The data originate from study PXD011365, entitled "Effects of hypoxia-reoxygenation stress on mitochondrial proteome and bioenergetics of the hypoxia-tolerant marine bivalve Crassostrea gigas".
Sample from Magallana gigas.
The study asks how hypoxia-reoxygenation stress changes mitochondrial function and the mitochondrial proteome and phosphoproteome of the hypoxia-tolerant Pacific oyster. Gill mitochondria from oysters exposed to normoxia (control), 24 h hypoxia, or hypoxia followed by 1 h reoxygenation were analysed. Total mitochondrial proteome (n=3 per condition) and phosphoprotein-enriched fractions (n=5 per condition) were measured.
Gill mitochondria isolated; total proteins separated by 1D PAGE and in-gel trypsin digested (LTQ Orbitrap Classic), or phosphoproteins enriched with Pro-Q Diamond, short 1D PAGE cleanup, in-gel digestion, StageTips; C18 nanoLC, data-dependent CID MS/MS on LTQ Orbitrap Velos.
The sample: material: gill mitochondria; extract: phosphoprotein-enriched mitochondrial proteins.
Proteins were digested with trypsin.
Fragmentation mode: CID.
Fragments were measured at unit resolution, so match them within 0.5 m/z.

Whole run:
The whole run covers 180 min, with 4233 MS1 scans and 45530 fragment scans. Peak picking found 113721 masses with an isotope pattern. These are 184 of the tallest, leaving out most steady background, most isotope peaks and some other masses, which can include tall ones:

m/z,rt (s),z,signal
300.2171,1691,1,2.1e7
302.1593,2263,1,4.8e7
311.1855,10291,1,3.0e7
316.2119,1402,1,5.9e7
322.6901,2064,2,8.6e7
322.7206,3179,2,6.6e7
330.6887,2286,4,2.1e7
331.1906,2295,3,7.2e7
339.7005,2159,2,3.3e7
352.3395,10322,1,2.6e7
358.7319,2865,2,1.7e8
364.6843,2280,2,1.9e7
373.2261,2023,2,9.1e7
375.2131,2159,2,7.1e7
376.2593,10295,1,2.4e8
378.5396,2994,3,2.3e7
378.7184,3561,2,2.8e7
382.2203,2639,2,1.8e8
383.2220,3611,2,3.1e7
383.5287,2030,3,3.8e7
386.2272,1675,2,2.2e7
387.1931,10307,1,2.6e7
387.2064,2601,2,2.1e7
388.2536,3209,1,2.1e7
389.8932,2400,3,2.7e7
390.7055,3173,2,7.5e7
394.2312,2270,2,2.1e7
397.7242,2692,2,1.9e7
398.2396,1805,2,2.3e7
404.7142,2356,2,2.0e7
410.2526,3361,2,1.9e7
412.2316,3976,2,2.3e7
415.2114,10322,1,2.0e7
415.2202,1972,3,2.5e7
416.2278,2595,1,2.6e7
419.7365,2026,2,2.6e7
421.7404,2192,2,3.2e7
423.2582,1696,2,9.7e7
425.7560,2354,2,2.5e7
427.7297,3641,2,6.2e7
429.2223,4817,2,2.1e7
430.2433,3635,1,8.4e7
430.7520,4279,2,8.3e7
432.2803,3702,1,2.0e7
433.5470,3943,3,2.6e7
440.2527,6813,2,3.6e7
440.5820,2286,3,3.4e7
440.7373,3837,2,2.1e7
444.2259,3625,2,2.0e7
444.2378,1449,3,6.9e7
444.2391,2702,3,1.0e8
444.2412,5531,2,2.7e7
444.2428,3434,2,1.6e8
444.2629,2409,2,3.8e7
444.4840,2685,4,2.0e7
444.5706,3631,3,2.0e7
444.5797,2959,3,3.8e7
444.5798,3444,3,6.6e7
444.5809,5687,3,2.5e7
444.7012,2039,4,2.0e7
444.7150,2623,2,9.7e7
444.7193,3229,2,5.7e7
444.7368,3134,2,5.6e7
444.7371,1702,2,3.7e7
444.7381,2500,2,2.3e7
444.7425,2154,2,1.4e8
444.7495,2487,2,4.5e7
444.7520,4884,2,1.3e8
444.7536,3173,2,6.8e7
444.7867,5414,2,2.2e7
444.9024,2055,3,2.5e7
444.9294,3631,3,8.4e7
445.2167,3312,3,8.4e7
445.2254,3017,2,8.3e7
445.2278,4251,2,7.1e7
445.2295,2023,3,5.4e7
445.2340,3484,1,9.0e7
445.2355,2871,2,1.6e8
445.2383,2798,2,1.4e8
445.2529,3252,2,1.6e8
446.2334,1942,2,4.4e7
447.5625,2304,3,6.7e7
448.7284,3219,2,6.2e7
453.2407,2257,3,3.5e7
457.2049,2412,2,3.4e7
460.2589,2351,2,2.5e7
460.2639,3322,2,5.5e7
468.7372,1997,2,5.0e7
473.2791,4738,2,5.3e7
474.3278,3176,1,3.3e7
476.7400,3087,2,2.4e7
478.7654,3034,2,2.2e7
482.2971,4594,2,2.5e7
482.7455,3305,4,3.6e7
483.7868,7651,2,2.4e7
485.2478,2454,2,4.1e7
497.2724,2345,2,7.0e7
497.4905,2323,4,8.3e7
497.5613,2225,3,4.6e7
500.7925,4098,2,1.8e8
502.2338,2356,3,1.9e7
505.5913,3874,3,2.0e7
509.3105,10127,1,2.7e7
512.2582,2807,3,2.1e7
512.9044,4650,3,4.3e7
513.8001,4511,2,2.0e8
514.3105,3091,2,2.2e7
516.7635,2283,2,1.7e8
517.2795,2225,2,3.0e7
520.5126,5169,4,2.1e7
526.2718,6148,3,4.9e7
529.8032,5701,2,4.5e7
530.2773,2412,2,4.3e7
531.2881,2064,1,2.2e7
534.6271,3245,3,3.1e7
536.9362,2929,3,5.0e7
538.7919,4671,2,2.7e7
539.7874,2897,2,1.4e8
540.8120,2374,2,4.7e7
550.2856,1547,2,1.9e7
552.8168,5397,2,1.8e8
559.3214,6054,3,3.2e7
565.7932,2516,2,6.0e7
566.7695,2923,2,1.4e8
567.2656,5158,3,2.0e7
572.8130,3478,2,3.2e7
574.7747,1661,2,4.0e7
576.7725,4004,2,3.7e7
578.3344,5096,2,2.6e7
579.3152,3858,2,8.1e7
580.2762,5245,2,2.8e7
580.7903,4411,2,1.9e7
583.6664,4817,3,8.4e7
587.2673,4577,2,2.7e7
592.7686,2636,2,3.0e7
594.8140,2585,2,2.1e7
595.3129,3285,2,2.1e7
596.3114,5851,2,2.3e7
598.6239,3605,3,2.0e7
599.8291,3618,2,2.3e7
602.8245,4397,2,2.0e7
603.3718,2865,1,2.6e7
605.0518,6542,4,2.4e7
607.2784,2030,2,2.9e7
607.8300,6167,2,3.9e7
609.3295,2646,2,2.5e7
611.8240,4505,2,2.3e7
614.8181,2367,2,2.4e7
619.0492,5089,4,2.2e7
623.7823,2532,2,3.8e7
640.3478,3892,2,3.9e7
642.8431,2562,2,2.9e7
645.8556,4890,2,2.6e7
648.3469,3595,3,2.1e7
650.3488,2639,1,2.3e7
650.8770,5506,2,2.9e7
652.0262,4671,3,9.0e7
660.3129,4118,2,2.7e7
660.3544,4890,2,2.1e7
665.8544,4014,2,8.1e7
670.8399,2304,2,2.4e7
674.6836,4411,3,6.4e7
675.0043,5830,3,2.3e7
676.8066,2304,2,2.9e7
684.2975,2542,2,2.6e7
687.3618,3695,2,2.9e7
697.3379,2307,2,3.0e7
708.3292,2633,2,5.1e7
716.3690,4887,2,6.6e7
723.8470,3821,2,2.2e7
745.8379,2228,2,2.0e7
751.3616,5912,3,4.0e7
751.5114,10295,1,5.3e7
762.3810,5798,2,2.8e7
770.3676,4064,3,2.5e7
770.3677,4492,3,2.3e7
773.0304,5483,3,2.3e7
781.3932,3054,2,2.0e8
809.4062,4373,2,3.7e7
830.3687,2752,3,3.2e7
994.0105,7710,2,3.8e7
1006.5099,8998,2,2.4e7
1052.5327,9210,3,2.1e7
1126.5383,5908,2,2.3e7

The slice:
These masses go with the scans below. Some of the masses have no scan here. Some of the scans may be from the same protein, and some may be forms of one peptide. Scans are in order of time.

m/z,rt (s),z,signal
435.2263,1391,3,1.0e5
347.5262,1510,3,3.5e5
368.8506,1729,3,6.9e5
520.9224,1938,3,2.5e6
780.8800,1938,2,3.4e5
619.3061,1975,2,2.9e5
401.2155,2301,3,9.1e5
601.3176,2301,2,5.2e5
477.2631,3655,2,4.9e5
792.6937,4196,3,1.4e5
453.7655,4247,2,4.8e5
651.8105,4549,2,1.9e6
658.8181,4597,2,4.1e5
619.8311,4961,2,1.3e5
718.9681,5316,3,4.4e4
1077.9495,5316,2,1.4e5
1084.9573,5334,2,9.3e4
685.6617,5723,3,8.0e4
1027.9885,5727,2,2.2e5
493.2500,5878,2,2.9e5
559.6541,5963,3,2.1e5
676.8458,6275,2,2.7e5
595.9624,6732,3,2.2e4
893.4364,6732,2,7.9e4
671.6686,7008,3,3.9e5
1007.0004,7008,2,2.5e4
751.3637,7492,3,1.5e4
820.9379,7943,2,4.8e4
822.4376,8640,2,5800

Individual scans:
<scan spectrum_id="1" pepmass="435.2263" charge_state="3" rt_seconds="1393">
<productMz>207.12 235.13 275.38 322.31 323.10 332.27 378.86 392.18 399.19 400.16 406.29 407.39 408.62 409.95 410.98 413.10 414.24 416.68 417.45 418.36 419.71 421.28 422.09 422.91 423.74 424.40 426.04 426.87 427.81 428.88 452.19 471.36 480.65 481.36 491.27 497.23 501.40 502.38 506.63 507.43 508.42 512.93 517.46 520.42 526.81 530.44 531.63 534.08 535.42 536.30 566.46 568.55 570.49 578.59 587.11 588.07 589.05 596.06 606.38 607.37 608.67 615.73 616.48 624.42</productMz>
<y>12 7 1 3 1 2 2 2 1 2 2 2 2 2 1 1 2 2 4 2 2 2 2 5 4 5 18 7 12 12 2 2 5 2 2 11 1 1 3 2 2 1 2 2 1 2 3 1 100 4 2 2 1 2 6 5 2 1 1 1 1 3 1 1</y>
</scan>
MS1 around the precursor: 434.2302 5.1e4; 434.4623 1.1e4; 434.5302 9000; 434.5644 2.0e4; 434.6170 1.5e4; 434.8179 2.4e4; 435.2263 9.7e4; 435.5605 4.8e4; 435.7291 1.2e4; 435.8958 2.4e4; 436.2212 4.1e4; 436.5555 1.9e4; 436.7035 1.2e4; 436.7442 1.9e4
Marked peaks: {"y11 2+": 535.42, "b2 +SF": 235.13, "a2": 207.12}
Peptide call: SFGGVSNGPPEKK (0.85); else something unlisted (0.15)

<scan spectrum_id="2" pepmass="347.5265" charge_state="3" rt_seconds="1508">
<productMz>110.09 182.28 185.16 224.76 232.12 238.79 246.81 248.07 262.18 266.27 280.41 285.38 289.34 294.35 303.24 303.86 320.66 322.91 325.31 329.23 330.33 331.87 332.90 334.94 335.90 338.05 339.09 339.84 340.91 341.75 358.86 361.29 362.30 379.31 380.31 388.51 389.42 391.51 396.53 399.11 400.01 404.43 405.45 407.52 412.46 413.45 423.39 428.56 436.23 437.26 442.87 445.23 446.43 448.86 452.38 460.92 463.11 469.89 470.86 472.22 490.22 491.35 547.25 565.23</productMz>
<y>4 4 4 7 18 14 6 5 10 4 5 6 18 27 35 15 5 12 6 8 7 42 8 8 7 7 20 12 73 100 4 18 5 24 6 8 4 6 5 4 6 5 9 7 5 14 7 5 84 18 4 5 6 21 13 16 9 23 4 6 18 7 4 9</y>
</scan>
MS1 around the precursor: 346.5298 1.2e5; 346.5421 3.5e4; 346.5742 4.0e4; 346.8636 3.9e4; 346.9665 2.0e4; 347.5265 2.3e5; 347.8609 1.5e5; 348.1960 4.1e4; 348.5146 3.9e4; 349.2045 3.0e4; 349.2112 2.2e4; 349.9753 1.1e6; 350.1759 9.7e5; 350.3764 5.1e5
Marked peaks: {"y2 +GR": 232.12, "y4 +GF": 436.23, "y5 +E": 565.23, "y8 2+ +KLP": 452.38, "b2 +HK": 266.27, "b4 2+ +LP": 238.79, "b5 2+ +E": 303.24, "b7 2+ +GF": 405.45, "b5-H2O 2+": 294.35, "b6-H2O 2+ or y6-H2O 2+": 322.91, "y6 2+ or b6 2+": 331.87, "b3-H2O or y3-H2O": 361.29, "y3 or b3": 379.31, "parent-H2O 3+": 341.75, "y4 M+1": 437.26}
Peptide call: HKLPEGFGR (0.99)

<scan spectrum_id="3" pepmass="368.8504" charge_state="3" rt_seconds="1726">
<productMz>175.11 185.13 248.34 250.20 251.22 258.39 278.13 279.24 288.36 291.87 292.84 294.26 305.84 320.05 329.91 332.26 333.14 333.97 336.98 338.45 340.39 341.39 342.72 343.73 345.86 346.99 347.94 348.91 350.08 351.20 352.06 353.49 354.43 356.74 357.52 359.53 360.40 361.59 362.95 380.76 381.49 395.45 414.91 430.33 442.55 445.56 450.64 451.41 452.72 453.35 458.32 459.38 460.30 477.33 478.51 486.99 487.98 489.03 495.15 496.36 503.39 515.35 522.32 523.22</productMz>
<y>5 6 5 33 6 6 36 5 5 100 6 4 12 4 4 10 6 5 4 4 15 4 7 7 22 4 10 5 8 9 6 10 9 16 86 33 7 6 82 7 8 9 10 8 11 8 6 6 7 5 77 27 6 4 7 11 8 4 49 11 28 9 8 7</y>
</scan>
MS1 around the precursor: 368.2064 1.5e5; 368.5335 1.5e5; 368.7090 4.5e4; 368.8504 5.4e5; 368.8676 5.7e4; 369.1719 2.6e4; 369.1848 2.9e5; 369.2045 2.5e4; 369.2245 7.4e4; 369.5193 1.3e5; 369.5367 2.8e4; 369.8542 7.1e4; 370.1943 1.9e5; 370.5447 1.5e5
Marked peaks: -
Peptide call: none found

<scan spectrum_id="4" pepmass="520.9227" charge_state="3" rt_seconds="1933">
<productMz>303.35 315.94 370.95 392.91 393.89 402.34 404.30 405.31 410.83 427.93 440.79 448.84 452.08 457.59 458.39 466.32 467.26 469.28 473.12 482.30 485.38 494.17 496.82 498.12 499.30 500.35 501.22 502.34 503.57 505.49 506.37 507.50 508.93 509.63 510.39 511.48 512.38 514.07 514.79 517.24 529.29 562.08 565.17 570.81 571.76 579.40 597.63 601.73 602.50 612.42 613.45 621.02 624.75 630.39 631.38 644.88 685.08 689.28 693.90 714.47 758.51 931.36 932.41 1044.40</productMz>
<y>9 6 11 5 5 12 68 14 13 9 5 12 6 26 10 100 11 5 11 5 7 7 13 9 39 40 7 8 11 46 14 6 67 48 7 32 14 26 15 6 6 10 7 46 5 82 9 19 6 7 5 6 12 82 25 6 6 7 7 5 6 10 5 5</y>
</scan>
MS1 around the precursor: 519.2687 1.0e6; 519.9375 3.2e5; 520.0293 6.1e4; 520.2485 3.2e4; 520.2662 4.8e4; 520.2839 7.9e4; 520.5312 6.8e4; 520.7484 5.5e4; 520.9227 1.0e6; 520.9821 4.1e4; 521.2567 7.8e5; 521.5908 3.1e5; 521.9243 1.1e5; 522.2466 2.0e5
Marked peaks: {"y2 +QR": 303.35, "y3 +T": 404.30, "y4 +L": 517.24, "y5 +L": 630.39, "y6 +Q": 758.51, "b4": 529.29, "b5 +C(cam)": 689.28, "b6 2+ +N": 402.34, "b7 +Q": 931.36, "b7 2+": 466.32, "b8 +L": 1044.40, "b9 2+ +L": 579.40, "b11 2+ +TQ": 693.90, "y5-H2O": 612.42, "y6-H2O 2+": 370.95, "y7-H2O 2+": 427.93, "b8-H2O 2+ or b8-NH3 2+": 514.07, "y3 M+1": 405.31, "y5 M+1": 631.38, "b7 M+1": 932.41}
Peptide call: NREEC(cam)NQLLTQR (0.99)

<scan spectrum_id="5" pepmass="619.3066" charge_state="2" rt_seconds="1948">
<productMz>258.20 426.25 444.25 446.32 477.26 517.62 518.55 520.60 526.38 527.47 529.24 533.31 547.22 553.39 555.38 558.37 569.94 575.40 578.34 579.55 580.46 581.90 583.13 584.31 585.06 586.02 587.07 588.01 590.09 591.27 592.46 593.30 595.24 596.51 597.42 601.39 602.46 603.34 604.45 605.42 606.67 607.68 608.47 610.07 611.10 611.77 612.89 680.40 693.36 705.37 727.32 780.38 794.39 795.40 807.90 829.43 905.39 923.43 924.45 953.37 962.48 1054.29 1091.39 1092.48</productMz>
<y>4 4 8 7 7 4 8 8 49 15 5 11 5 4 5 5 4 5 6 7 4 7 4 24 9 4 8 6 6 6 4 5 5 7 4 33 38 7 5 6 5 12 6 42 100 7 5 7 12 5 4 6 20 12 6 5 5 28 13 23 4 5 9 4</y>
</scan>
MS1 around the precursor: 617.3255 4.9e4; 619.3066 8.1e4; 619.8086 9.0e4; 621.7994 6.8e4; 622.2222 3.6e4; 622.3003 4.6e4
Marked peaks: {"y4": 446.32, "y5 +S": 533.31, "y6 +F": 680.40, "y7 +N": 794.39, "y8 +E": 923.43, "y9 2+ +K": 526.38, "b4": 444.25, "b5 +N": 558.37, "b6 +F": 705.37, "b9 +SGL": 962.48, "b10 +E": 1091.39, "y8-H2O": 905.39, "b4-H2O": 426.25, "parent-H2O 2+": 610.07, "y7 M+1": 795.40, "y8 M+1": 924.45, "b10 M+1": 1092.48}
Peptide call: GEKENFSGLEK (0.99)

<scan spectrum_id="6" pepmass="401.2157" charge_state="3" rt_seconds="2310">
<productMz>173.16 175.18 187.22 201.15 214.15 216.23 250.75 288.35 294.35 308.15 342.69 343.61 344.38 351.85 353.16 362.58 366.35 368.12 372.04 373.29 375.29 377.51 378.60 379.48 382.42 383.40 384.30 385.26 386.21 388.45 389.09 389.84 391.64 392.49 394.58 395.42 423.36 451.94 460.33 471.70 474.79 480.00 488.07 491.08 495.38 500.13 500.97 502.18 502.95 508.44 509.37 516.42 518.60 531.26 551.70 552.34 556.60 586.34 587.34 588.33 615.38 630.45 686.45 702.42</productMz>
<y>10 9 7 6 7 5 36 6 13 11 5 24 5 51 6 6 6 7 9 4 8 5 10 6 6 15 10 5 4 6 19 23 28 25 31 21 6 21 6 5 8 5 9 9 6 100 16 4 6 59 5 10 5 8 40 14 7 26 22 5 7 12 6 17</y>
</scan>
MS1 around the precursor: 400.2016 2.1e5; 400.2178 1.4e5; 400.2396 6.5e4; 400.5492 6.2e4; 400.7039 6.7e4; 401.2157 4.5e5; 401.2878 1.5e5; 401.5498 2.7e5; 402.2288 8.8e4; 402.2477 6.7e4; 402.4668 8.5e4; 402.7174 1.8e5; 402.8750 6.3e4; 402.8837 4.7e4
Marked peaks: {"y1 +R": 175.18, "y2 +I": 288.35, "y4 +PD": 500.13, "y4 2+": 250.75, "y5 +D": 615.38, "y5 2+": 308.15, "y6 +A": 686.45, "y6 2+": 343.61, "y8 2+ +VY": 474.79, "b3 +RPV": 353.16, "b4 +Y": 516.42, "b5 2+ +A": 294.35, "b6 +D": 702.42, "b6 2+": 351.85, "y4 M+1": 500.97}
Peptide call: RPVYADPDIR (0.99)

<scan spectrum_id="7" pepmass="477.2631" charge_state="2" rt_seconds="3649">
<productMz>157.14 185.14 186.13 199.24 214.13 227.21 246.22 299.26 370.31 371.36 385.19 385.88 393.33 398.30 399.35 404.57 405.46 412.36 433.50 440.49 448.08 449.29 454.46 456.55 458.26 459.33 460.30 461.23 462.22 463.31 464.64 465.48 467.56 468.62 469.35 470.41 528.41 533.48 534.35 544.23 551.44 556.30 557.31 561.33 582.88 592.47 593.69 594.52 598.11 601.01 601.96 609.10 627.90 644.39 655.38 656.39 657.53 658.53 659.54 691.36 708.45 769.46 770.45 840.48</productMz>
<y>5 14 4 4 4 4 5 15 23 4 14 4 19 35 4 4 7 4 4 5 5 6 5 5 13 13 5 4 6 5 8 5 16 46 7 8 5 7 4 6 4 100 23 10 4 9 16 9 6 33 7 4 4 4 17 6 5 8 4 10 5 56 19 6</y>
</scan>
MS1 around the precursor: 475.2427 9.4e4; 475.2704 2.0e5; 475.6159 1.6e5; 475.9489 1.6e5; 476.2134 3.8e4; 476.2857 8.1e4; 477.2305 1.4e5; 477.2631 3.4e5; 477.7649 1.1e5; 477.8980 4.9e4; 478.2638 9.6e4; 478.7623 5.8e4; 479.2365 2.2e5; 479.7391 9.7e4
Marked peaks: {"y2 +AR": 246.22, "y3 +F": 393.33, "y4 +Y": 556.30, "y5 +V": 655.38, "y6 +N": 769.46, "y6 2+": 385.19, "y7 +A": 840.48, "b2 +LA": 185.14, "b3 +N": 299.26, "b4 +V": 398.30, "b5 +Y": 561.33, "b6 +F": 708.45, "b5-NH3": 544.23, "b6-NH3": 691.36, "a4": 370.31, "parent-H2O 2+": 468.62, "b4 M+1": 399.35, "y4 M+1": 557.31, "y5 M+1": 656.39, "y6 M+1": 770.45}
Peptide call: LANVYFAR (0.99)

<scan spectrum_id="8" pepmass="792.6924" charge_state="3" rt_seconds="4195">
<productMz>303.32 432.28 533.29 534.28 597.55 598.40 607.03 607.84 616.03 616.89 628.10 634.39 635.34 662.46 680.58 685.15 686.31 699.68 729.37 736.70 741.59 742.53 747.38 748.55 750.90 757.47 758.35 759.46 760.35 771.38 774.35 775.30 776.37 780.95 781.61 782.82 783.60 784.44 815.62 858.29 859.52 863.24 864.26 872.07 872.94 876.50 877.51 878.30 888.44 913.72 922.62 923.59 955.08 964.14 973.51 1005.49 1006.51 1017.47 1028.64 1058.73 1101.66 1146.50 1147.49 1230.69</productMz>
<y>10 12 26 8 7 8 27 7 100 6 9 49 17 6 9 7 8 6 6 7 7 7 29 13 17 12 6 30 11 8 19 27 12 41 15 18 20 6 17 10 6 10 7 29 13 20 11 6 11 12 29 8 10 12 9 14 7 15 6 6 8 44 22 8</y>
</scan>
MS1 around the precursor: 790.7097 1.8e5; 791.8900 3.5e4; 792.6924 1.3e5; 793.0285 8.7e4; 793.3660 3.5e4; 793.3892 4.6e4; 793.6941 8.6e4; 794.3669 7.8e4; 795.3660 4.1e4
Marked peaks: {"y2 +QR": 303.32, "y3 +E": 432.28, "y4 +T": 533.29, "y5 +T": 634.39, "y6 +L": 747.38, "y7 +E": 876.50, "y8 +E": 1005.49, "y10 +PQ": 1230.69, "y10 2+": 616.03, "y11 2+ +E": 680.58, "b7": 759.46, "b8 +E": 888.44, "b9 +E": 1017.47, "b10 +E": 1146.50, "b12 2+ +PQ": 686.31, "b13 2+ +E": 750.90, "b14 2+ +E": 815.62, "b15 2+ +L": 872.07, "b16 2+ +T": 922.62, "b19 2+ +TEQ": 1101.66, "y6-H2O": 729.37, "b17-H2O 2+": 964.14, "b18-H2O 2+": 1028.64, "y4 M+1": 534.28, "y5 M+1": 635.34, "y6 M+1": 748.55, "b7 M+1": 760.35, "y7 M+1": 877.51, "y8 M+1": 1006.51, "b10 M+1": 1147.49}
Peptide call: DKTGEDIEEEPQEELTTEQR (0.99)

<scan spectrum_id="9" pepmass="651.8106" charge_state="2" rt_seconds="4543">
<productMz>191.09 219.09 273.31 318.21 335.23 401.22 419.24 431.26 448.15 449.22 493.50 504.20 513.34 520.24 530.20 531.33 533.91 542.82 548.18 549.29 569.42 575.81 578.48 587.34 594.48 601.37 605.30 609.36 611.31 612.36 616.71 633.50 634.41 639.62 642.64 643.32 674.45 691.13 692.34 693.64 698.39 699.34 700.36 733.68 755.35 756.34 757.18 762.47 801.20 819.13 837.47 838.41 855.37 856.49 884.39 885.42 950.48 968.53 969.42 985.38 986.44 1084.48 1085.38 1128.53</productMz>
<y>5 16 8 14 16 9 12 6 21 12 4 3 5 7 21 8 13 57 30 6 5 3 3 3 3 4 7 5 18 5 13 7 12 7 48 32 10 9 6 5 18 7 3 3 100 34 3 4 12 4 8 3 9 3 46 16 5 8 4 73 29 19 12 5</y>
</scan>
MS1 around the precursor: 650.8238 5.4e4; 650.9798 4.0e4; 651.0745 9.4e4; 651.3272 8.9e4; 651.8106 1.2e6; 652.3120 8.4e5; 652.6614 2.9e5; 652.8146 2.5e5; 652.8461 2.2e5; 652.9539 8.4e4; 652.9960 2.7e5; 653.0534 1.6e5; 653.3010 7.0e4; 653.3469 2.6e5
Marked peaks: {"y2 +C(cam)R": 335.23, "y3 +L": 448.15, "y4 +Y": 611.31, "y5 +S": 698.39, "y6 +G": 755.35, "y7 +E": 884.39, "y8 +T": 985.38, "y9 +V": 1084.48, "y9 2+": 542.82, "y10 2+ +A": 578.48, "b2 +FA": 219.09, "b3 +V": 318.21, "b4 +T": 419.24, "b5 +E": 548.18, "b6 +G": 605.30, "b7 +S": 692.34, "b8 +Y": 855.37, "b9 +L": 968.53, "b10 +C(cam)": 1128.53, "y3-NH3": 431.26, "y9-H2O 2+": 533.91, "b4-H2O": 401.22, "b5-H2O": 530.20, "b6-H2O": 587.34, "b8-H2O": 837.47, "b9-H2O": 950.48, "a2": 191.09, "a5": 520.24, "parent-H2O 2+": 642.64, "b5-H2O M+1": 531.33, "b5 M+1": 549.29, "y4 M+1": 612.36, "y5 M+1": 699.34, "y6 M+1": 756.34, "b8 M+1": 856.49, "y7 M+1": 885.42, "b9 M+1": 969.42, "y8 M+1": 986.44, "y9 M+1": 1085.38}
Peptide call: FAVTEGSYLC(cam)R (0.99)

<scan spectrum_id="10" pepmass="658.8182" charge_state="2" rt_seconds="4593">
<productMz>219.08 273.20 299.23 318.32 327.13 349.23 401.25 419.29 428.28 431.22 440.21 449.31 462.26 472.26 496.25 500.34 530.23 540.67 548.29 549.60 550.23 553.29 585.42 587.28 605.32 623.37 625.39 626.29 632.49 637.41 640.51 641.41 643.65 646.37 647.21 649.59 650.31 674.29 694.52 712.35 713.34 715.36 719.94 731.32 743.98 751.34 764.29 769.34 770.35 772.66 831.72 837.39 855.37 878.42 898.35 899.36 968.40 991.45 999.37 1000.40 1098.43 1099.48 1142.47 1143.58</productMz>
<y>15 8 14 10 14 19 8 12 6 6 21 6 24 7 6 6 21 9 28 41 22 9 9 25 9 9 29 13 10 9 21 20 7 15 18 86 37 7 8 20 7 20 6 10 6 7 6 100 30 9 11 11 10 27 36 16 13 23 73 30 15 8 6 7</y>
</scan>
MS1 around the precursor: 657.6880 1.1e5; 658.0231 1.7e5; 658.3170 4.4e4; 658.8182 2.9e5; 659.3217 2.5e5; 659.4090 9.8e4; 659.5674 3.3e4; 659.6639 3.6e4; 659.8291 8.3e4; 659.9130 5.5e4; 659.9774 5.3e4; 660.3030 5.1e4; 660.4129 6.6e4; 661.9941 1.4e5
Compared with scan 9, the neutral mass is about 14.02 Da heavier. Shared peaks include scan 9's b2, b3, b4, b5, b6, b8 and b9. Moved by the same mass: scan 9's b10 to 1142.47, y2 to 349.23, y3 to 462.26, y4 to 625.39, y5 to 712.35.
Marked peaks: {"y2 +C(pam)R": 349.23, "y3 +L": 462.26, "y4 +Y": 625.39, "y5 +S": 712.35, "y6 +G": 769.34, "y7 +E": 898.35, "y8 +T": 999.37, "y8 2+": 500.34, "y9 +V": 1098.43, "y9 2+": 549.60, "y10 2+ +A": 585.42, "b2 +FA": 219.08, "b3 +V": 318.32, "b4 +T": 419.29, "b5 +E": 548.29, "b6 +G": 605.32, "b8 +SY": 855.37, "b9 +L": 968.40, "b10 +C(pam)": 1142.47, "y6-H2O": 751.34, "b4-H2O": 401.25, "b5-H2O": 530.23, "b6-H2O": 587.28, "b7-H2O": 674.29, "b8-H2O": 837.39, "parent-H2O 2+": 649.59, "y4 M+1": 626.29, "y5 M+1": 713.34, "y6 M+1": 770.35, "y7 M+1": 899.36, "y8 M+1": 1000.40, "y9 M+1": 1099.48}
Peptide call: FAVTEGSYLC(pam)R (0.90)

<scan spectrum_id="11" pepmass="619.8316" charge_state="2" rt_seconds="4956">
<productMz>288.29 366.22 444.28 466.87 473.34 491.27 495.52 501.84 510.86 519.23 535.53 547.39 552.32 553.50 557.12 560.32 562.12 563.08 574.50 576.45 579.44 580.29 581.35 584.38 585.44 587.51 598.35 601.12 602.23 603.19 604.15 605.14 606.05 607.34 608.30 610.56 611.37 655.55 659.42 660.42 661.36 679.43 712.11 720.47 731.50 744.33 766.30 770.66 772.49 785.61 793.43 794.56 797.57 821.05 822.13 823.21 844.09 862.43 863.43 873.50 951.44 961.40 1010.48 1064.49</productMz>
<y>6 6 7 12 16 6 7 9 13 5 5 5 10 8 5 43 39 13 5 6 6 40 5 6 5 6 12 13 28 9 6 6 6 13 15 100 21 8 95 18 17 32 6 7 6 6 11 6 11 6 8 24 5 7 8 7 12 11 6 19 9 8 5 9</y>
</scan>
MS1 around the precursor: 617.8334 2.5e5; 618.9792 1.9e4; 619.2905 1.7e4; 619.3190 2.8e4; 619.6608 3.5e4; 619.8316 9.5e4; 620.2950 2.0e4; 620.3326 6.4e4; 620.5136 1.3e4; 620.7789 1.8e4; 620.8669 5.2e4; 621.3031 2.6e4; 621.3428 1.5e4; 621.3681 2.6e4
Marked peaks: {"y2 +LR": 288.29, "y4 +NA": 473.34, "y5 +S": 560.32, "y6 +V": 659.42, "y7 +L": 772.49, "y8 +T": 873.50, "y9 2+ +M(ox)": 510.86, "y10 2+ +F": 584.38, "b3 +AFM(ox)": 366.22, "b5 +TL": 580.29, "b6 +V": 679.43, "b7 +S": 766.30, "b9 +NA": 951.44, "b10 +L": 1064.49, "b8-H2O": 862.43, "a5": 552.32, "parent-H2O 2+": 610.56, "b5 M+1": 581.35, "y6 M+1": 660.42}
Peptide call: AFM(ox)TLVSNALR (0.99)

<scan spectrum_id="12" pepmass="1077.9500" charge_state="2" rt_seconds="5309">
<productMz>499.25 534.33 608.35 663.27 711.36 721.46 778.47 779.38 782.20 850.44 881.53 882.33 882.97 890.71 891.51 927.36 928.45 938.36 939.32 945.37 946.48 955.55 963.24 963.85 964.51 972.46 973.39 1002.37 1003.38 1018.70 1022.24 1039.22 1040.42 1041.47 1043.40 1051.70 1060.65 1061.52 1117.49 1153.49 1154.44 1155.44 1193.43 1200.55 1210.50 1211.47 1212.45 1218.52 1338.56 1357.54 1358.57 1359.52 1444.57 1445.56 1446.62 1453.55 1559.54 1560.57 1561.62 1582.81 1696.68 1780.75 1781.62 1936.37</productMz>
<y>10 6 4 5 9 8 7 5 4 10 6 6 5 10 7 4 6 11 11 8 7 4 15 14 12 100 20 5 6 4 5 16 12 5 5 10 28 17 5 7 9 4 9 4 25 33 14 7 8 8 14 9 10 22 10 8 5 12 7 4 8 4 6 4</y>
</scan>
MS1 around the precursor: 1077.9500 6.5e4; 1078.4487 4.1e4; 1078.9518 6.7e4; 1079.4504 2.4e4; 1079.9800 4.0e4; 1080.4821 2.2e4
Marked peaks: {"y5": 534.33, "y6 +E": 663.27, "y7 +D": 778.47, "y8 +C(cam)": 938.36, "y10 +NT": 1153.49, "y11 +G": 1210.50, "y12 +F": 1357.54, "y13 +S": 1444.57, "y14 +D": 1559.54, "b6": 711.36, "b8 +SF": 945.37, "b9 +G": 1002.37, "y11-NH3": 1193.43, "y16-H2O 2+": 881.53, "b8-H2O": 927.36, "b8-NH3": 928.45, "b11-NH3": 1200.55, "y7 M+1": 779.38}
Peptide call: LVYGYDSFGNTC(cam)DEDNTGK (0.99)

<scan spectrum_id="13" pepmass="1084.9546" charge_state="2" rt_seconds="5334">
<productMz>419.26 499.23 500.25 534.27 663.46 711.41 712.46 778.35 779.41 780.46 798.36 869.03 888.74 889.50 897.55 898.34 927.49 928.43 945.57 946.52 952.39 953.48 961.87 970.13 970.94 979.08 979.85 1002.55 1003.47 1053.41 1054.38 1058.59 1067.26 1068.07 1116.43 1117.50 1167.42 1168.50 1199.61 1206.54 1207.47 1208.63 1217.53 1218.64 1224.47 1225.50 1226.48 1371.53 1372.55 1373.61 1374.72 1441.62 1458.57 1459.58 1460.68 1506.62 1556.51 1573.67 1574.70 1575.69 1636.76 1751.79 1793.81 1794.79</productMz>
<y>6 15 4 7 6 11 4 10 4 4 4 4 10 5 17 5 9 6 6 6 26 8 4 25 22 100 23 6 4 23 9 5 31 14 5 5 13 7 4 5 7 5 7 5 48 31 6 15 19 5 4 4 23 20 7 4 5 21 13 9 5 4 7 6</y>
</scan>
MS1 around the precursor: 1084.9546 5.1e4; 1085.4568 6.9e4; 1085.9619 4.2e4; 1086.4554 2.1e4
Compared with scan 12, this peptide measures about 14.01 Da heavier. Recurring here: scan 12's b6, b8, b9, y5, y6 and y7. Shifted by that mass: that scan's y8 to 952.39, y10 to 1167.42, y11 to 1224.47, y12 to 1371.53, y13 to 1458.57.
Marked peaks: {"y4": 419.26, "y5 +D": 534.27, "y6 +E": 663.46, "y7 +D": 778.35, "y8 +C(pam)": 952.39, "y9 +T": 1053.41, "y10 +N": 1167.42, "y11 +G": 1224.47, "y12 +F": 1371.53, "y13 +S": 1458.57, "y14 +D": 1573.67, "y15 2+ +Y": 869.03, "y16 +G": 1793.81, "y16 2+": 897.55, "y17 2+ +Y": 979.08, "b6": 711.41, "b7 +S": 798.36, "b8 +F": 945.57, "b9 +G": 1002.55, "b10 +N": 1116.43, "b11 +T": 1217.53, "b13 +C(pam)D": 1506.62, "y11-H2O": 1206.54, "y11-NH3": 1207.47, "y13-NH3": 1441.62, "y14-NH3": 1556.51, "y17-H2O 2+": 970.13, "b8-H2O": 927.49, "b11-H2O": 1199.61, "b6 M+1": 712.46, "y7 M+1": 779.41, "y8 M+1": 953.48, "b9 M+1": 1003.47, "y9 M+1": 1054.38, "y10 M+1": 1168.50, "y11-NH3 M+1": 1208.63, "b11 M+1": 1218.64, "y11 M+1": 1225.50, "y13 M+1": 1459.58, "y14 M+1": 1574.70, "y16 M+1": 1794.79}
Peptide call: LVYGYDSFGNTC(pam)DEDNTGK (0.75); else something unlisted (0.25)

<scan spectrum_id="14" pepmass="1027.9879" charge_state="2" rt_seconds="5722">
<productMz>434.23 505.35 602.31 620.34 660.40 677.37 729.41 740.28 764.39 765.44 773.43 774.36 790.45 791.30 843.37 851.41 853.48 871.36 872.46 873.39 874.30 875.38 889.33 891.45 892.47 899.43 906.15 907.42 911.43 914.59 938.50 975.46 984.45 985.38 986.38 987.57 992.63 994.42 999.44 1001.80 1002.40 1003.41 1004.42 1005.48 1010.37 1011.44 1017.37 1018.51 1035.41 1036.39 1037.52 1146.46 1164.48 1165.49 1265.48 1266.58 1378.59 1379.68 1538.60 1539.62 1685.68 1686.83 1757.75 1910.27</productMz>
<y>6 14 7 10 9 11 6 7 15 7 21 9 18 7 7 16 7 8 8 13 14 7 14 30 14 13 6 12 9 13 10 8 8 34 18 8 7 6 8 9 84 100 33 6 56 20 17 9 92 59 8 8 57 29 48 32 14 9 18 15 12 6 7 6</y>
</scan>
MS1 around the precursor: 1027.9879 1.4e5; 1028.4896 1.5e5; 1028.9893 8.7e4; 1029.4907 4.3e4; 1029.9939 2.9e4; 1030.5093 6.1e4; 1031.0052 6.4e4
Marked peaks: {"y4": 434.23, "y5 +A": 505.35, "y6 +D": 620.34, "y8 +GS": 764.39, "y9 +S": 851.41, "y10 +S": 938.50, "y11 +P": 1035.41, "y12 +E": 1164.48, "y13 +T": 1265.48, "y14 +L": 1378.59, "y15 +C(cam)": 1538.60, "y16 +F": 1685.68, "y16 2+": 843.37, "y18 2+ +AA": 914.59, "b6": 677.37, "b7 +L": 790.45, "b8 +T": 891.45, "y6-H2O": 602.31, "y12-H2O": 1146.46, "b6-NH3": 660.40, "b7-NH3": 773.43, "b8-H2O": 873.39, "b8-NH3": 874.30, "b9-H2O": 1002.40, "b9-NH3": 1003.41, "a9": 992.63, "y8 M+1": 765.44, "b7-NH3 M+1": 774.36, "b7 M+1": 791.30, "b8-NH3 M+1": 875.38, "b8 M+1": 892.47, "b9-NH3 M+1": 1004.42, "y11 M+1": 1036.39, "y12 M+1": 1165.49, "y13 M+1": 1266.58, "y14 M+1": 1379.68, "y15 M+1": 1539.62, "y16 M+1": 1686.83}
Peptide call: NIAAFC(cam)LTEPSSGSDASSIK (0.99)

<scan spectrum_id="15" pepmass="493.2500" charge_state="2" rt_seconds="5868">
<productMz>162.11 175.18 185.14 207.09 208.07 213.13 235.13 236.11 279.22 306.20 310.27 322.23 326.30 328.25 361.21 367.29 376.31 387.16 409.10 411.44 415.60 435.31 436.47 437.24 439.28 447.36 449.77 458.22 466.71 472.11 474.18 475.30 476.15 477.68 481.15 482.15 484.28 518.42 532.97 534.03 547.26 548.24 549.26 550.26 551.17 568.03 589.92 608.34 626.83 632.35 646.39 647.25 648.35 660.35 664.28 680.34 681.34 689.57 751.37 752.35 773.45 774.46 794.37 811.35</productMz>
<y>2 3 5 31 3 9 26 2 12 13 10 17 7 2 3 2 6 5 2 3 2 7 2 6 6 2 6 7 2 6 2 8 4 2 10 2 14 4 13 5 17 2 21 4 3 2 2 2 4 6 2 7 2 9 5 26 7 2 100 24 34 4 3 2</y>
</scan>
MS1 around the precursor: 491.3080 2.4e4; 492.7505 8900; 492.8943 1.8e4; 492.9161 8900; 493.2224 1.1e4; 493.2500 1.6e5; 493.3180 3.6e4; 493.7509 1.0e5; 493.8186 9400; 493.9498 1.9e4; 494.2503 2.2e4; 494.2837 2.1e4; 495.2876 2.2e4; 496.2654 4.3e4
Marked peaks: {"y1 +R": 175.18, "y2 +F": 322.23, "y3 +I": 435.31, "y4 +N": 549.26, "y5 +M": 680.34, "y6 +A": 751.37, "y7 2+ +F": 449.77, "b2 +SF": 235.13, "b3 +A": 306.20, "b4 +M": 437.24, "b6 +NI": 664.28, "b7 +F": 811.35, "b6-NH3": 647.25, "b7-NH3": 794.37, "a2": 207.09, "parent-H2O 2+": 484.28, "y3 M+1": 436.47, "y4 M+1": 550.26, "b6-NH3 M+1": 648.35, "y5 M+1": 681.34, "y6 M+1": 752.35}
Peptide call: SFAMNIFR (0.99)

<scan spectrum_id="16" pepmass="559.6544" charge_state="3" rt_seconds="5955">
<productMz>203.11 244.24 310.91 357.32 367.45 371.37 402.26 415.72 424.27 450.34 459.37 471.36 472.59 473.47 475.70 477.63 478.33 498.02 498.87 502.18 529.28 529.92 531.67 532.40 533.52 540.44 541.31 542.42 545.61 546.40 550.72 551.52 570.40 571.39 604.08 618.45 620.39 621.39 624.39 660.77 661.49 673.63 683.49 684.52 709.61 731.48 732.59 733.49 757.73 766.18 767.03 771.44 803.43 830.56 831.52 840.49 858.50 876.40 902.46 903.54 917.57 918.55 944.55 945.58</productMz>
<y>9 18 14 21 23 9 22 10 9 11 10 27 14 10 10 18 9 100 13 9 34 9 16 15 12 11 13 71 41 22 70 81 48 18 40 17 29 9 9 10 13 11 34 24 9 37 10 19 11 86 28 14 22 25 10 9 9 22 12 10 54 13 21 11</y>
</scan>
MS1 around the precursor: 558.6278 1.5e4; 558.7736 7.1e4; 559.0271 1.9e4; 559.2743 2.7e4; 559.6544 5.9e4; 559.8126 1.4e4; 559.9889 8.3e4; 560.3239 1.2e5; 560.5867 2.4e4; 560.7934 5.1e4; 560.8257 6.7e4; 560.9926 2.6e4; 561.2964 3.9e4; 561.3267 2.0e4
Marked peaks: {"y3 +PIK": 357.32, "y4 +N": 471.36, "y5 +V": 570.40, "y6 +I": 683.49, "y7 +F": 830.56, "y8 +N": 944.55, "y9 2+ +L": 529.28, "b6": 620.39, "b6 2+": 310.91, "b7 +L": 733.49, "b7 2+": 367.45, "b8 2+ +N": 424.27, "b9 2+ +F": 498.02, "b11 2+ +IV": 604.08, "b13 2+ +NP": 709.61, "b14 2+ +I": 766.18, "y5 M+1": 571.39, "b6 M+1": 621.39, "y7 M+1": 831.52, "y8 M+1": 945.58}
Peptide call: HSVPQALNFIVNPIK (0.99)

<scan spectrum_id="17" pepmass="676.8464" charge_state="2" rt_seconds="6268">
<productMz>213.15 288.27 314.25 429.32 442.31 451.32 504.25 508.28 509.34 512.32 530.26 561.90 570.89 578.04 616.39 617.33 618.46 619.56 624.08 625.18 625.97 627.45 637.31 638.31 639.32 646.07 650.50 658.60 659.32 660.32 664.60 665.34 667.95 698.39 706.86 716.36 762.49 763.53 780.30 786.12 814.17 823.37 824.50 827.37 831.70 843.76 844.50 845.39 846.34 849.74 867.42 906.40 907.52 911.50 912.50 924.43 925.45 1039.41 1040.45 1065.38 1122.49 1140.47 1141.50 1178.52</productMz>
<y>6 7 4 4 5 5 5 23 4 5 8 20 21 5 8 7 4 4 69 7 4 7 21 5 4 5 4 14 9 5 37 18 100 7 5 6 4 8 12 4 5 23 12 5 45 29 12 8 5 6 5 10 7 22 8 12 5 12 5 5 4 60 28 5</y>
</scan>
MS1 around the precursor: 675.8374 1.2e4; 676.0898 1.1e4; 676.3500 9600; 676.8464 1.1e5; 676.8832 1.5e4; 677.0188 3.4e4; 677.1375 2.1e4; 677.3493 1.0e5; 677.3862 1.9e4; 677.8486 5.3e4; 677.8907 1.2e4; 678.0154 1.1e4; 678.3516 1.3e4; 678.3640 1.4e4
Marked peaks: {"y2 +IR": 288.27, "y3 +Y": 451.32, "y4 +G": 508.28, "y5 +E": 637.31, "y6 +W": 823.37, "y7 +T": 924.43, "y8 +D": 1039.41, "y9 +T": 1140.47, "y9 2+": 570.89, "y10 2+ +I": 627.45, "b2 +VI": 213.15, "b3 +T": 314.25, "b4 +D": 429.32, "b5 +T": 530.26, "b6 +W": 716.36, "b7 +E": 845.39, "b9 +GY": 1065.38, "b10 +I": 1178.52, "y7-H2O": 906.40, "y9-H2O": 1122.49, "y9-H2O 2+": 561.90, "b5-H2O": 512.32, "b6-H2O": 698.39, "b7-H2O": 827.37, "parent-H2O 2+": 667.95, "y4 M+1": 509.34, "y5 M+1": 638.31, "y6 M+1": 824.50, "b7 M+1": 846.34, "y7-H2O M+1": 907.52, "y7 M+1": 925.45, "y8 M+1": 1040.45, "y9 M+1": 1141.50}
Peptide call: VITDTWEGYIR (0.99)

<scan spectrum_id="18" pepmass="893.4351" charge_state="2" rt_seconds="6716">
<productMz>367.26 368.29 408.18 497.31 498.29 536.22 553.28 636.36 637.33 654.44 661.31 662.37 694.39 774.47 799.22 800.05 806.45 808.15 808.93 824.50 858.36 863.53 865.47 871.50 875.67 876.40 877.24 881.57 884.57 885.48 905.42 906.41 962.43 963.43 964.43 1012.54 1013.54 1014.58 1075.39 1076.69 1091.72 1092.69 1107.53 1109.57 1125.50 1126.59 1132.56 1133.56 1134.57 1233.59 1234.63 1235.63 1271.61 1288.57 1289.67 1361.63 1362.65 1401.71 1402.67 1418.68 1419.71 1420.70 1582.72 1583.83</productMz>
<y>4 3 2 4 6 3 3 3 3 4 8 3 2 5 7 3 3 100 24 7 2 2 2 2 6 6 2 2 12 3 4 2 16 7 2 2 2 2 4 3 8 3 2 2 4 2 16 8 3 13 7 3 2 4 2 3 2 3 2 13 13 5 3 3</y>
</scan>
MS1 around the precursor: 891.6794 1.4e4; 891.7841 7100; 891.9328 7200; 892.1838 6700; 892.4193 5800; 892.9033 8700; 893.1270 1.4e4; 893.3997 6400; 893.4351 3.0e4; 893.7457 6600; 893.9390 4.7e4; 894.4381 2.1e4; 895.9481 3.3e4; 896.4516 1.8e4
Marked peaks: {"y3 +YGK": 367.26, "y4 +M": 498.29, "y5 +Y": 661.31, "y6 +L": 774.47, "y7 +M": 905.42, "y8 +G": 962.43, "y10 +GL": 1132.56, "y11 +T": 1233.59, "y12 +Q": 1361.63, "y13 +G": 1418.68, "y15 2+ +PV": 808.15, "b6": 553.28, "b7 +T": 654.44, "b9 +GL": 824.50, "b10 +G": 881.57, "b11 +M": 1012.54, "b12 +L": 1125.50, "b13 +Y": 1288.57, "b14 +M": 1419.71, "b15 +Y": 1582.72, "b5-NH3": 408.18, "b6-NH3": 536.22, "b7-H2O": 636.36, "b7-NH3": 637.33, "b8-NH3": 694.39, "b9-H2O": 806.45, "b10-H2O": 863.53, "b12-H2O": 1107.53, "b13-NH3": 1271.61, "parent-H2O 2+": 884.57, "y5 M+1": 662.37, "y7 M+1": 906.41, "y8 M+1": 963.43, "b12 M+1": 1126.59, "y10 M+1": 1133.56, "y11 M+1": 1234.63, "b13 M+1": 1289.67, "y12 M+1": 1362.65, "b14 M+1": 1420.70, "b15 M+1": 1583.83}
Peptide call: GNPVGQTGLGMLYMYGK (0.99)

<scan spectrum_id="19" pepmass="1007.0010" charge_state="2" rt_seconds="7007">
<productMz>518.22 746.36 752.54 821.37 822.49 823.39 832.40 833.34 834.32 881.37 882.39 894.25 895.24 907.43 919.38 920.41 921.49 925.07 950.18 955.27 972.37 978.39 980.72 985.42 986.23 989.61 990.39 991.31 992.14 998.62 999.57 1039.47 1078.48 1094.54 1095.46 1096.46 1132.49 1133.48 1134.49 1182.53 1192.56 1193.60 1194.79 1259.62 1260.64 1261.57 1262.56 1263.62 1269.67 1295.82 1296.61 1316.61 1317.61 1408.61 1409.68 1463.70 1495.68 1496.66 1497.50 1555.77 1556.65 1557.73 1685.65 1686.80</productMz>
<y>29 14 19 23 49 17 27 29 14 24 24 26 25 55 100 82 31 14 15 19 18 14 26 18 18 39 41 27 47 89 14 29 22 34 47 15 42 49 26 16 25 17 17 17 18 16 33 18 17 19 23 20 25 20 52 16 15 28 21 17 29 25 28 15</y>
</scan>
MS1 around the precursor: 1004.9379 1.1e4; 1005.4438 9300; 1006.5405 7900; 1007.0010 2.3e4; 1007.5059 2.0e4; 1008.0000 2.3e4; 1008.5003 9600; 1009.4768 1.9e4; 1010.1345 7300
Marked peaks: {"y4": 518.22, "y7 +SQV": 832.40, "y8 +S": 919.38, "y10 +NV": 1132.49, "y11 +E": 1261.57, "y12 +F": 1408.61, "y13 +F": 1555.77, "y15 2+ +KE": 907.43, "b7": 881.37, "b9 +NV": 1094.54, "b13": 1495.68, "b8-NH3": 978.39}
Peptide call: SLKEFFENVSSQVNEQK (0.99)

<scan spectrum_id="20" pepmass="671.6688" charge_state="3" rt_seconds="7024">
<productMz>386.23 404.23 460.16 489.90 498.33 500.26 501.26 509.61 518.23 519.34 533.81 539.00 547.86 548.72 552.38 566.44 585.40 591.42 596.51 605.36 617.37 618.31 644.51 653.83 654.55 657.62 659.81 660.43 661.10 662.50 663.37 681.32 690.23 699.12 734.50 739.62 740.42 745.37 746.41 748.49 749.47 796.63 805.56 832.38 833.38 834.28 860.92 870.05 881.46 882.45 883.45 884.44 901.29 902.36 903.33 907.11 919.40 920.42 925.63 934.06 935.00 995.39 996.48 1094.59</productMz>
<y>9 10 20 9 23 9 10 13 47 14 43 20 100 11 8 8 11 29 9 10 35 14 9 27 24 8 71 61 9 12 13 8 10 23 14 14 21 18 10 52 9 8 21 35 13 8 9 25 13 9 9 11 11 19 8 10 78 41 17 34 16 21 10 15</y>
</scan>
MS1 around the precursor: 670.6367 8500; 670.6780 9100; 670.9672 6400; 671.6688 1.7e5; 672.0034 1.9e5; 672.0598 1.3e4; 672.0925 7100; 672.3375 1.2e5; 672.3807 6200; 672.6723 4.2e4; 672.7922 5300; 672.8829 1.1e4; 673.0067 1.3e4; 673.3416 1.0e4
The same neutral mass as scan 19, in a different charge state and at about the same time. Recurring here: that scan's b7, b9, y4, y7, y8 and y15 2+.
Marked peaks: {"y3 +EQK": 404.23, "y4 +N": 518.23, "y5 +V": 617.37, "y6 +Q": 745.37, "y7 +S": 832.38, "y8 +S": 919.40, "y8 2+": 460.16, "y15 2+": 907.11, "b5": 605.36, "b7 +FE": 881.46, "b8 +N": 995.39, "b8 2+": 498.33, "b9 +V": 1094.59, "b9 2+": 547.86, "b10 2+ +S": 591.42, "b13 2+ +SQV": 748.49, "b14 2+ +N": 805.56, "b15 2+ +E": 870.05, "b16 2+ +Q": 934.06, "y4-H2O": 500.26, "b14-H2O 2+": 796.63, "y4 M+1": 519.34, "y5 M+1": 618.31, "y6 M+1": 746.41, "y7 M+1": 833.38, "y8 M+1": 920.42, "b8 M+1": 996.48}
Peptide call: SLKEFFENVSSQVNEQK (0.99)

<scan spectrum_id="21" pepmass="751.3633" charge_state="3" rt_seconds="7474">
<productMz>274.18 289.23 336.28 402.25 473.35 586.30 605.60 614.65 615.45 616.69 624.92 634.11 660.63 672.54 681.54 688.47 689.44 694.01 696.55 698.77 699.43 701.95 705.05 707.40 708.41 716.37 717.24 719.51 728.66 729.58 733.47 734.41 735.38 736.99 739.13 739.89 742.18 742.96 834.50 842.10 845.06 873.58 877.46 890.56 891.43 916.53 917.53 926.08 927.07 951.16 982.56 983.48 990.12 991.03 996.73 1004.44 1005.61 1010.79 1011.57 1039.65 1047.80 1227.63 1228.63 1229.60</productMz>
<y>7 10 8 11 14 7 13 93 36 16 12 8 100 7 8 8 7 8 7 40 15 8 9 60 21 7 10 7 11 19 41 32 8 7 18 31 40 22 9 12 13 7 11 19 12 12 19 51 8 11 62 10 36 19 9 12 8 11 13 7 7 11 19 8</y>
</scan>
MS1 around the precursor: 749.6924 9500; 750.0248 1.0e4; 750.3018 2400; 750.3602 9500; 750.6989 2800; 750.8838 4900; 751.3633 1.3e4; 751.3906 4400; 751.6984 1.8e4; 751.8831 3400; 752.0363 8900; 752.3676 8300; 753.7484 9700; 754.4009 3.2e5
Marked peaks: {"y3 +GGR": 289.23, "y4 +L": 402.25, "y5 +A": 473.35, "y6 +L": 586.30, "y8 +MC(cam)": 877.46, "y11 2+ +QDQ": 624.92, "y12 2+ +I": 681.54, "b5": 634.11, "b8 +QEI": 1004.44, "b11 2+ +QDQ": 688.47, "b14 2+ +MC(cam)L": 890.56, "b15 2+ +A": 926.08, "b16 2+ +L": 982.56, "b18 2+ +GG": 1039.65, "y12-H2O 2+": 672.54, "y13-H2O 2+": 736.99}
Peptide call: QLYTQQEIQDQMC(cam)LALGGR (0.90)

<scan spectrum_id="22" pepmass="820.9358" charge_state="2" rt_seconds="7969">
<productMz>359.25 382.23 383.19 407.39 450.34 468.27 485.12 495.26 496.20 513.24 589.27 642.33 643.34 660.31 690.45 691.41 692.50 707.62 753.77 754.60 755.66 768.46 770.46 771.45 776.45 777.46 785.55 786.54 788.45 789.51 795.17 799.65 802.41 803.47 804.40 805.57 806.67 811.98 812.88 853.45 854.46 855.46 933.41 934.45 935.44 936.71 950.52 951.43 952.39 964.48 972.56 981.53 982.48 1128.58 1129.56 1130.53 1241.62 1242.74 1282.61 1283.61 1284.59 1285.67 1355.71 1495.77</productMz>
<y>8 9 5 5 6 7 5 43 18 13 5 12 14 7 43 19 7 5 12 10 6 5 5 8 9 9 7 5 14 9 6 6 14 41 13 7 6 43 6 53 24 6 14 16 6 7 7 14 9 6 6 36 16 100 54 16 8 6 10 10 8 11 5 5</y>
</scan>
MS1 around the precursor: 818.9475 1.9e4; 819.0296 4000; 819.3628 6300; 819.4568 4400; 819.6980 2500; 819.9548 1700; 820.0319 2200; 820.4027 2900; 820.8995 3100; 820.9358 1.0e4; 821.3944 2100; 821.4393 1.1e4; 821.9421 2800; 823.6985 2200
Marked peaks: {"y3 +LVK": 359.25, "y6 +PAY": 690.45, "y7 +Y": 853.45, "y8 +Q": 981.53, "y9 +F": 1128.58, "y10 +I": 1241.62, "y11 +N": 1355.71, "b5": 513.24, "b6 +F": 660.31, "b7 +Q": 788.45, "b8 +Y": 951.43, "b11 +PAY": 1282.61, "y8-NH3": 964.48, "b4-H2O": 382.23, "b5-H2O": 495.26, "b6-H2O": 642.33, "b6-NH3": 643.34, "b7-H2O": 770.46, "b8-H2O": 933.41, "b8-NH3": 934.45, "parent-H2O 2+": 811.98, "y6 M+1": 691.41, "b7 M+1": 789.51, "y7 M+1": 854.46, "b8-NH3 M+1": 935.44, "b8 M+1": 952.39, "y8 M+1": 982.48, "y9 M+1": 1129.56, "y10 M+1": 1242.74}
Peptide call: EGVNIFQYPAYLVK (0.99)

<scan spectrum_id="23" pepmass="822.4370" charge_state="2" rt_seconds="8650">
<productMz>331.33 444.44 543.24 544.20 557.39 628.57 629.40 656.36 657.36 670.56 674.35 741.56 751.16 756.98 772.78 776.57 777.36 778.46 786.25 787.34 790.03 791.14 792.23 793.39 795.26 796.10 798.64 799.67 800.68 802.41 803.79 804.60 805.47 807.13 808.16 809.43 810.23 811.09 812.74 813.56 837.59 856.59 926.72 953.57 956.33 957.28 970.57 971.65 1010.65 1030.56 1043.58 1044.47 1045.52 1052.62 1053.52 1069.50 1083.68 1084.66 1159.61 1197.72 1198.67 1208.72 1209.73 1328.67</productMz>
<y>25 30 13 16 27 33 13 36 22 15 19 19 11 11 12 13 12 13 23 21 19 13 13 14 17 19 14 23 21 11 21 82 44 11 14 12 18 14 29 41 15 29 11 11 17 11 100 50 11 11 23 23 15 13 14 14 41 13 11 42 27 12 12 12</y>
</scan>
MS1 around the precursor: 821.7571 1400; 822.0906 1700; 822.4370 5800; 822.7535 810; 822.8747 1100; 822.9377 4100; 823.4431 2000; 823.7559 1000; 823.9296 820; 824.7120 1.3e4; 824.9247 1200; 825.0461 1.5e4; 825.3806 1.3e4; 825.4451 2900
Marked peaks: {"y3 +AIK": 331.33, "y4 +L": 444.44, "y5 +L": 557.39, "y6 +L": 670.56, "y7 +A": 741.56, "y8 +D": 856.59, "y9 +N": 970.57, "y10 +L": 1083.68, "y11 +N": 1197.72, "y12 +M": 1328.67, "b6": 674.35, "y9-NH3": 953.57, "b5-H2O": 543.24, "b5-NH3": 544.20, "b6-H2O": 656.36, "b9-H2O": 956.33, "b10-H2O": 1069.50, "parent-H2O 2+": 813.56, "b9-H2O M+1": 957.28, "y9 M+1": 971.65, "y10 M+1": 1084.66, "y11 M+1": 1198.67}
Peptide call: EGEMNLNDALLLAIK (0.99)

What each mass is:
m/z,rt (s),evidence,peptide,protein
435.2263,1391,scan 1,SFGGVSNGPPEKK,"Very long-chain specific acyl-CoA dehydrogenase, mitochondrial (A0A8W8IL55)"
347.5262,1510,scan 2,HKLPEGFGR,AFG3-like protein 2 (K1PNC7)
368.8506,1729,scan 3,unlabelled,-
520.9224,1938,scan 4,NREEC(cam)NQLLTQR,Selenoprotein F/M domain-containing protein (A0A8W8JX33)
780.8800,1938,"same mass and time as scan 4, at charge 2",NREEC(cam)NQLLTQR,Selenoprotein F/M domain-containing protein (A0A8W8JX33)
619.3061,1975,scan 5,GEKENFSGLEK,"Very long-chain specific acyl-CoA dehydrogenase, mitochondrial (A0A8W8IL55)"
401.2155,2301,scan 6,RPVYADPDIR,Nudix hydrolase domain-containing protein (A0A8W8KHJ6)
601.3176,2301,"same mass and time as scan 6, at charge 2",RPVYADPDIR,Nudix hydrolase domain-containing protein (A0A8W8KHJ6)
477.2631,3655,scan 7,LANVYFAR,Retinol dehydrogenase 14 (K1Q627)
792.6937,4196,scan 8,DKTGEDIEEEPQEELTTEQR,Protein sel-1-like protein 1 (A0A8W8I965)
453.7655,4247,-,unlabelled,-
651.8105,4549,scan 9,FAVTEGSYLC(cam)R,Choline transporter-like protein 1 (A0A8W8L2E3)
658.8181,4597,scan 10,FAVTEGSYLC(pam)R,Choline transporter-like protein 1 (A0A8W8L2E3)
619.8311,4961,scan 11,AFM(ox)TLVSNALR,Choline transporter-like protein 1 (A0A8W8L2E3)
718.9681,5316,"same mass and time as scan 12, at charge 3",LVYGYDSFGNTC(cam)DEDNTGK,Choline transporter-like protein 1 (A0A8W8L2E3)
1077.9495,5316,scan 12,LVYGYDSFGNTC(cam)DEDNTGK,Choline transporter-like protein 1 (A0A8W8L2E3)
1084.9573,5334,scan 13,LVYGYDSFGNTC(pam)DEDNTGK (uncertain),"Choline transporter-like protein 1 (A0A8W8L2E3), if the peptide is right"
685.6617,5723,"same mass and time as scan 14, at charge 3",NIAAFC(cam)LTEPSSGSDASSIK,"Very long-chain specific acyl-CoA dehydrogenase, mitochondrial (A0A8W8IL55)"
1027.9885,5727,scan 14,NIAAFC(cam)LTEPSSGSDASSIK,"Very long-chain specific acyl-CoA dehydrogenase, mitochondrial (A0A8W8IL55)"
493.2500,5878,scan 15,SFAMNIFR,"Very long-chain specific acyl-CoA dehydrogenase, mitochondrial (A0A8W8IL55)"
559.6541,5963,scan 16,HSVPQALNFIVNPIK,a variant or close relative of Retinol dehydrogenase 14 (K1Q627)
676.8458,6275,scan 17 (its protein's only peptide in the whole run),VITDTWEGYIR,C1q domain-containing protein (A0A8W8KIV2) (rests on one peptide)
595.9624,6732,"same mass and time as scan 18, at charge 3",GNPVGQTGLGMLYMYGK,Protein sel-1-like protein 1 (A0A8W8I965)
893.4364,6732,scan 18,GNPVGQTGLGMLYMYGK,Protein sel-1-like protein 1 (A0A8W8I965)
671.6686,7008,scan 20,SLKEFFENVSSQVNEQK,AFG3-like protein 2 (K1PNC7)
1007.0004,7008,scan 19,SLKEFFENVSSQVNEQK,AFG3-like protein 2 (K1PNC7)
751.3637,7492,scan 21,QLYTQQEIQDQMC(cam)LALGGR,AFG3-like protein 2 (K1PNC7)
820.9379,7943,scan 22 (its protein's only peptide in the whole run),EGVNIFQYPAYLVK,Tripartite motif-containing protein 2 (A0A8W8IM49) (rests on one peptide)
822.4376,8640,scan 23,EGEMNLNDALLLAIK,Proteasome subunit alpha type (A0A8W8HWN1)

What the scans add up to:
- Scans 1, 5, 14 and 15: 4 peptides of Very long-chain specific acyl-CoA dehydrogenase, mitochondrial (A0A8W8IL55, Magallana gigas). These scans cover residues 47-54, 185-204, 262-274 and 599-609 of its 628 residues.
- Scans 2, 19, 20 and 21: 3 peptides of AFG3-like protein 2 (CGI_10019392, K1PNC7, Magallana gigas). These scans cover residues 60-68, 127-143 and 629-647 of its 834 residues.
- Scans 7 and 16: 2 peptides of Retinol dehydrogenase 14 (CGI_10005930, K1Q627, Magallana gigas) or of its close relatives.
- Scans 8 and 18: 2 peptides of Protein sel-1-like protein 1 (A0A8W8I965, Magallana gigas). These scans cover residues 50-69 and 333-349 of its 655 residues.
- Scans 9, 10, 11 and 12: 3 peptides of Choline transporter-like protein 1 (A0A8W8L2E3, Magallana gigas). These scans cover residues 86-104, 155-165 and 709-719 of its 842 residues. Scan 13 may belong here too.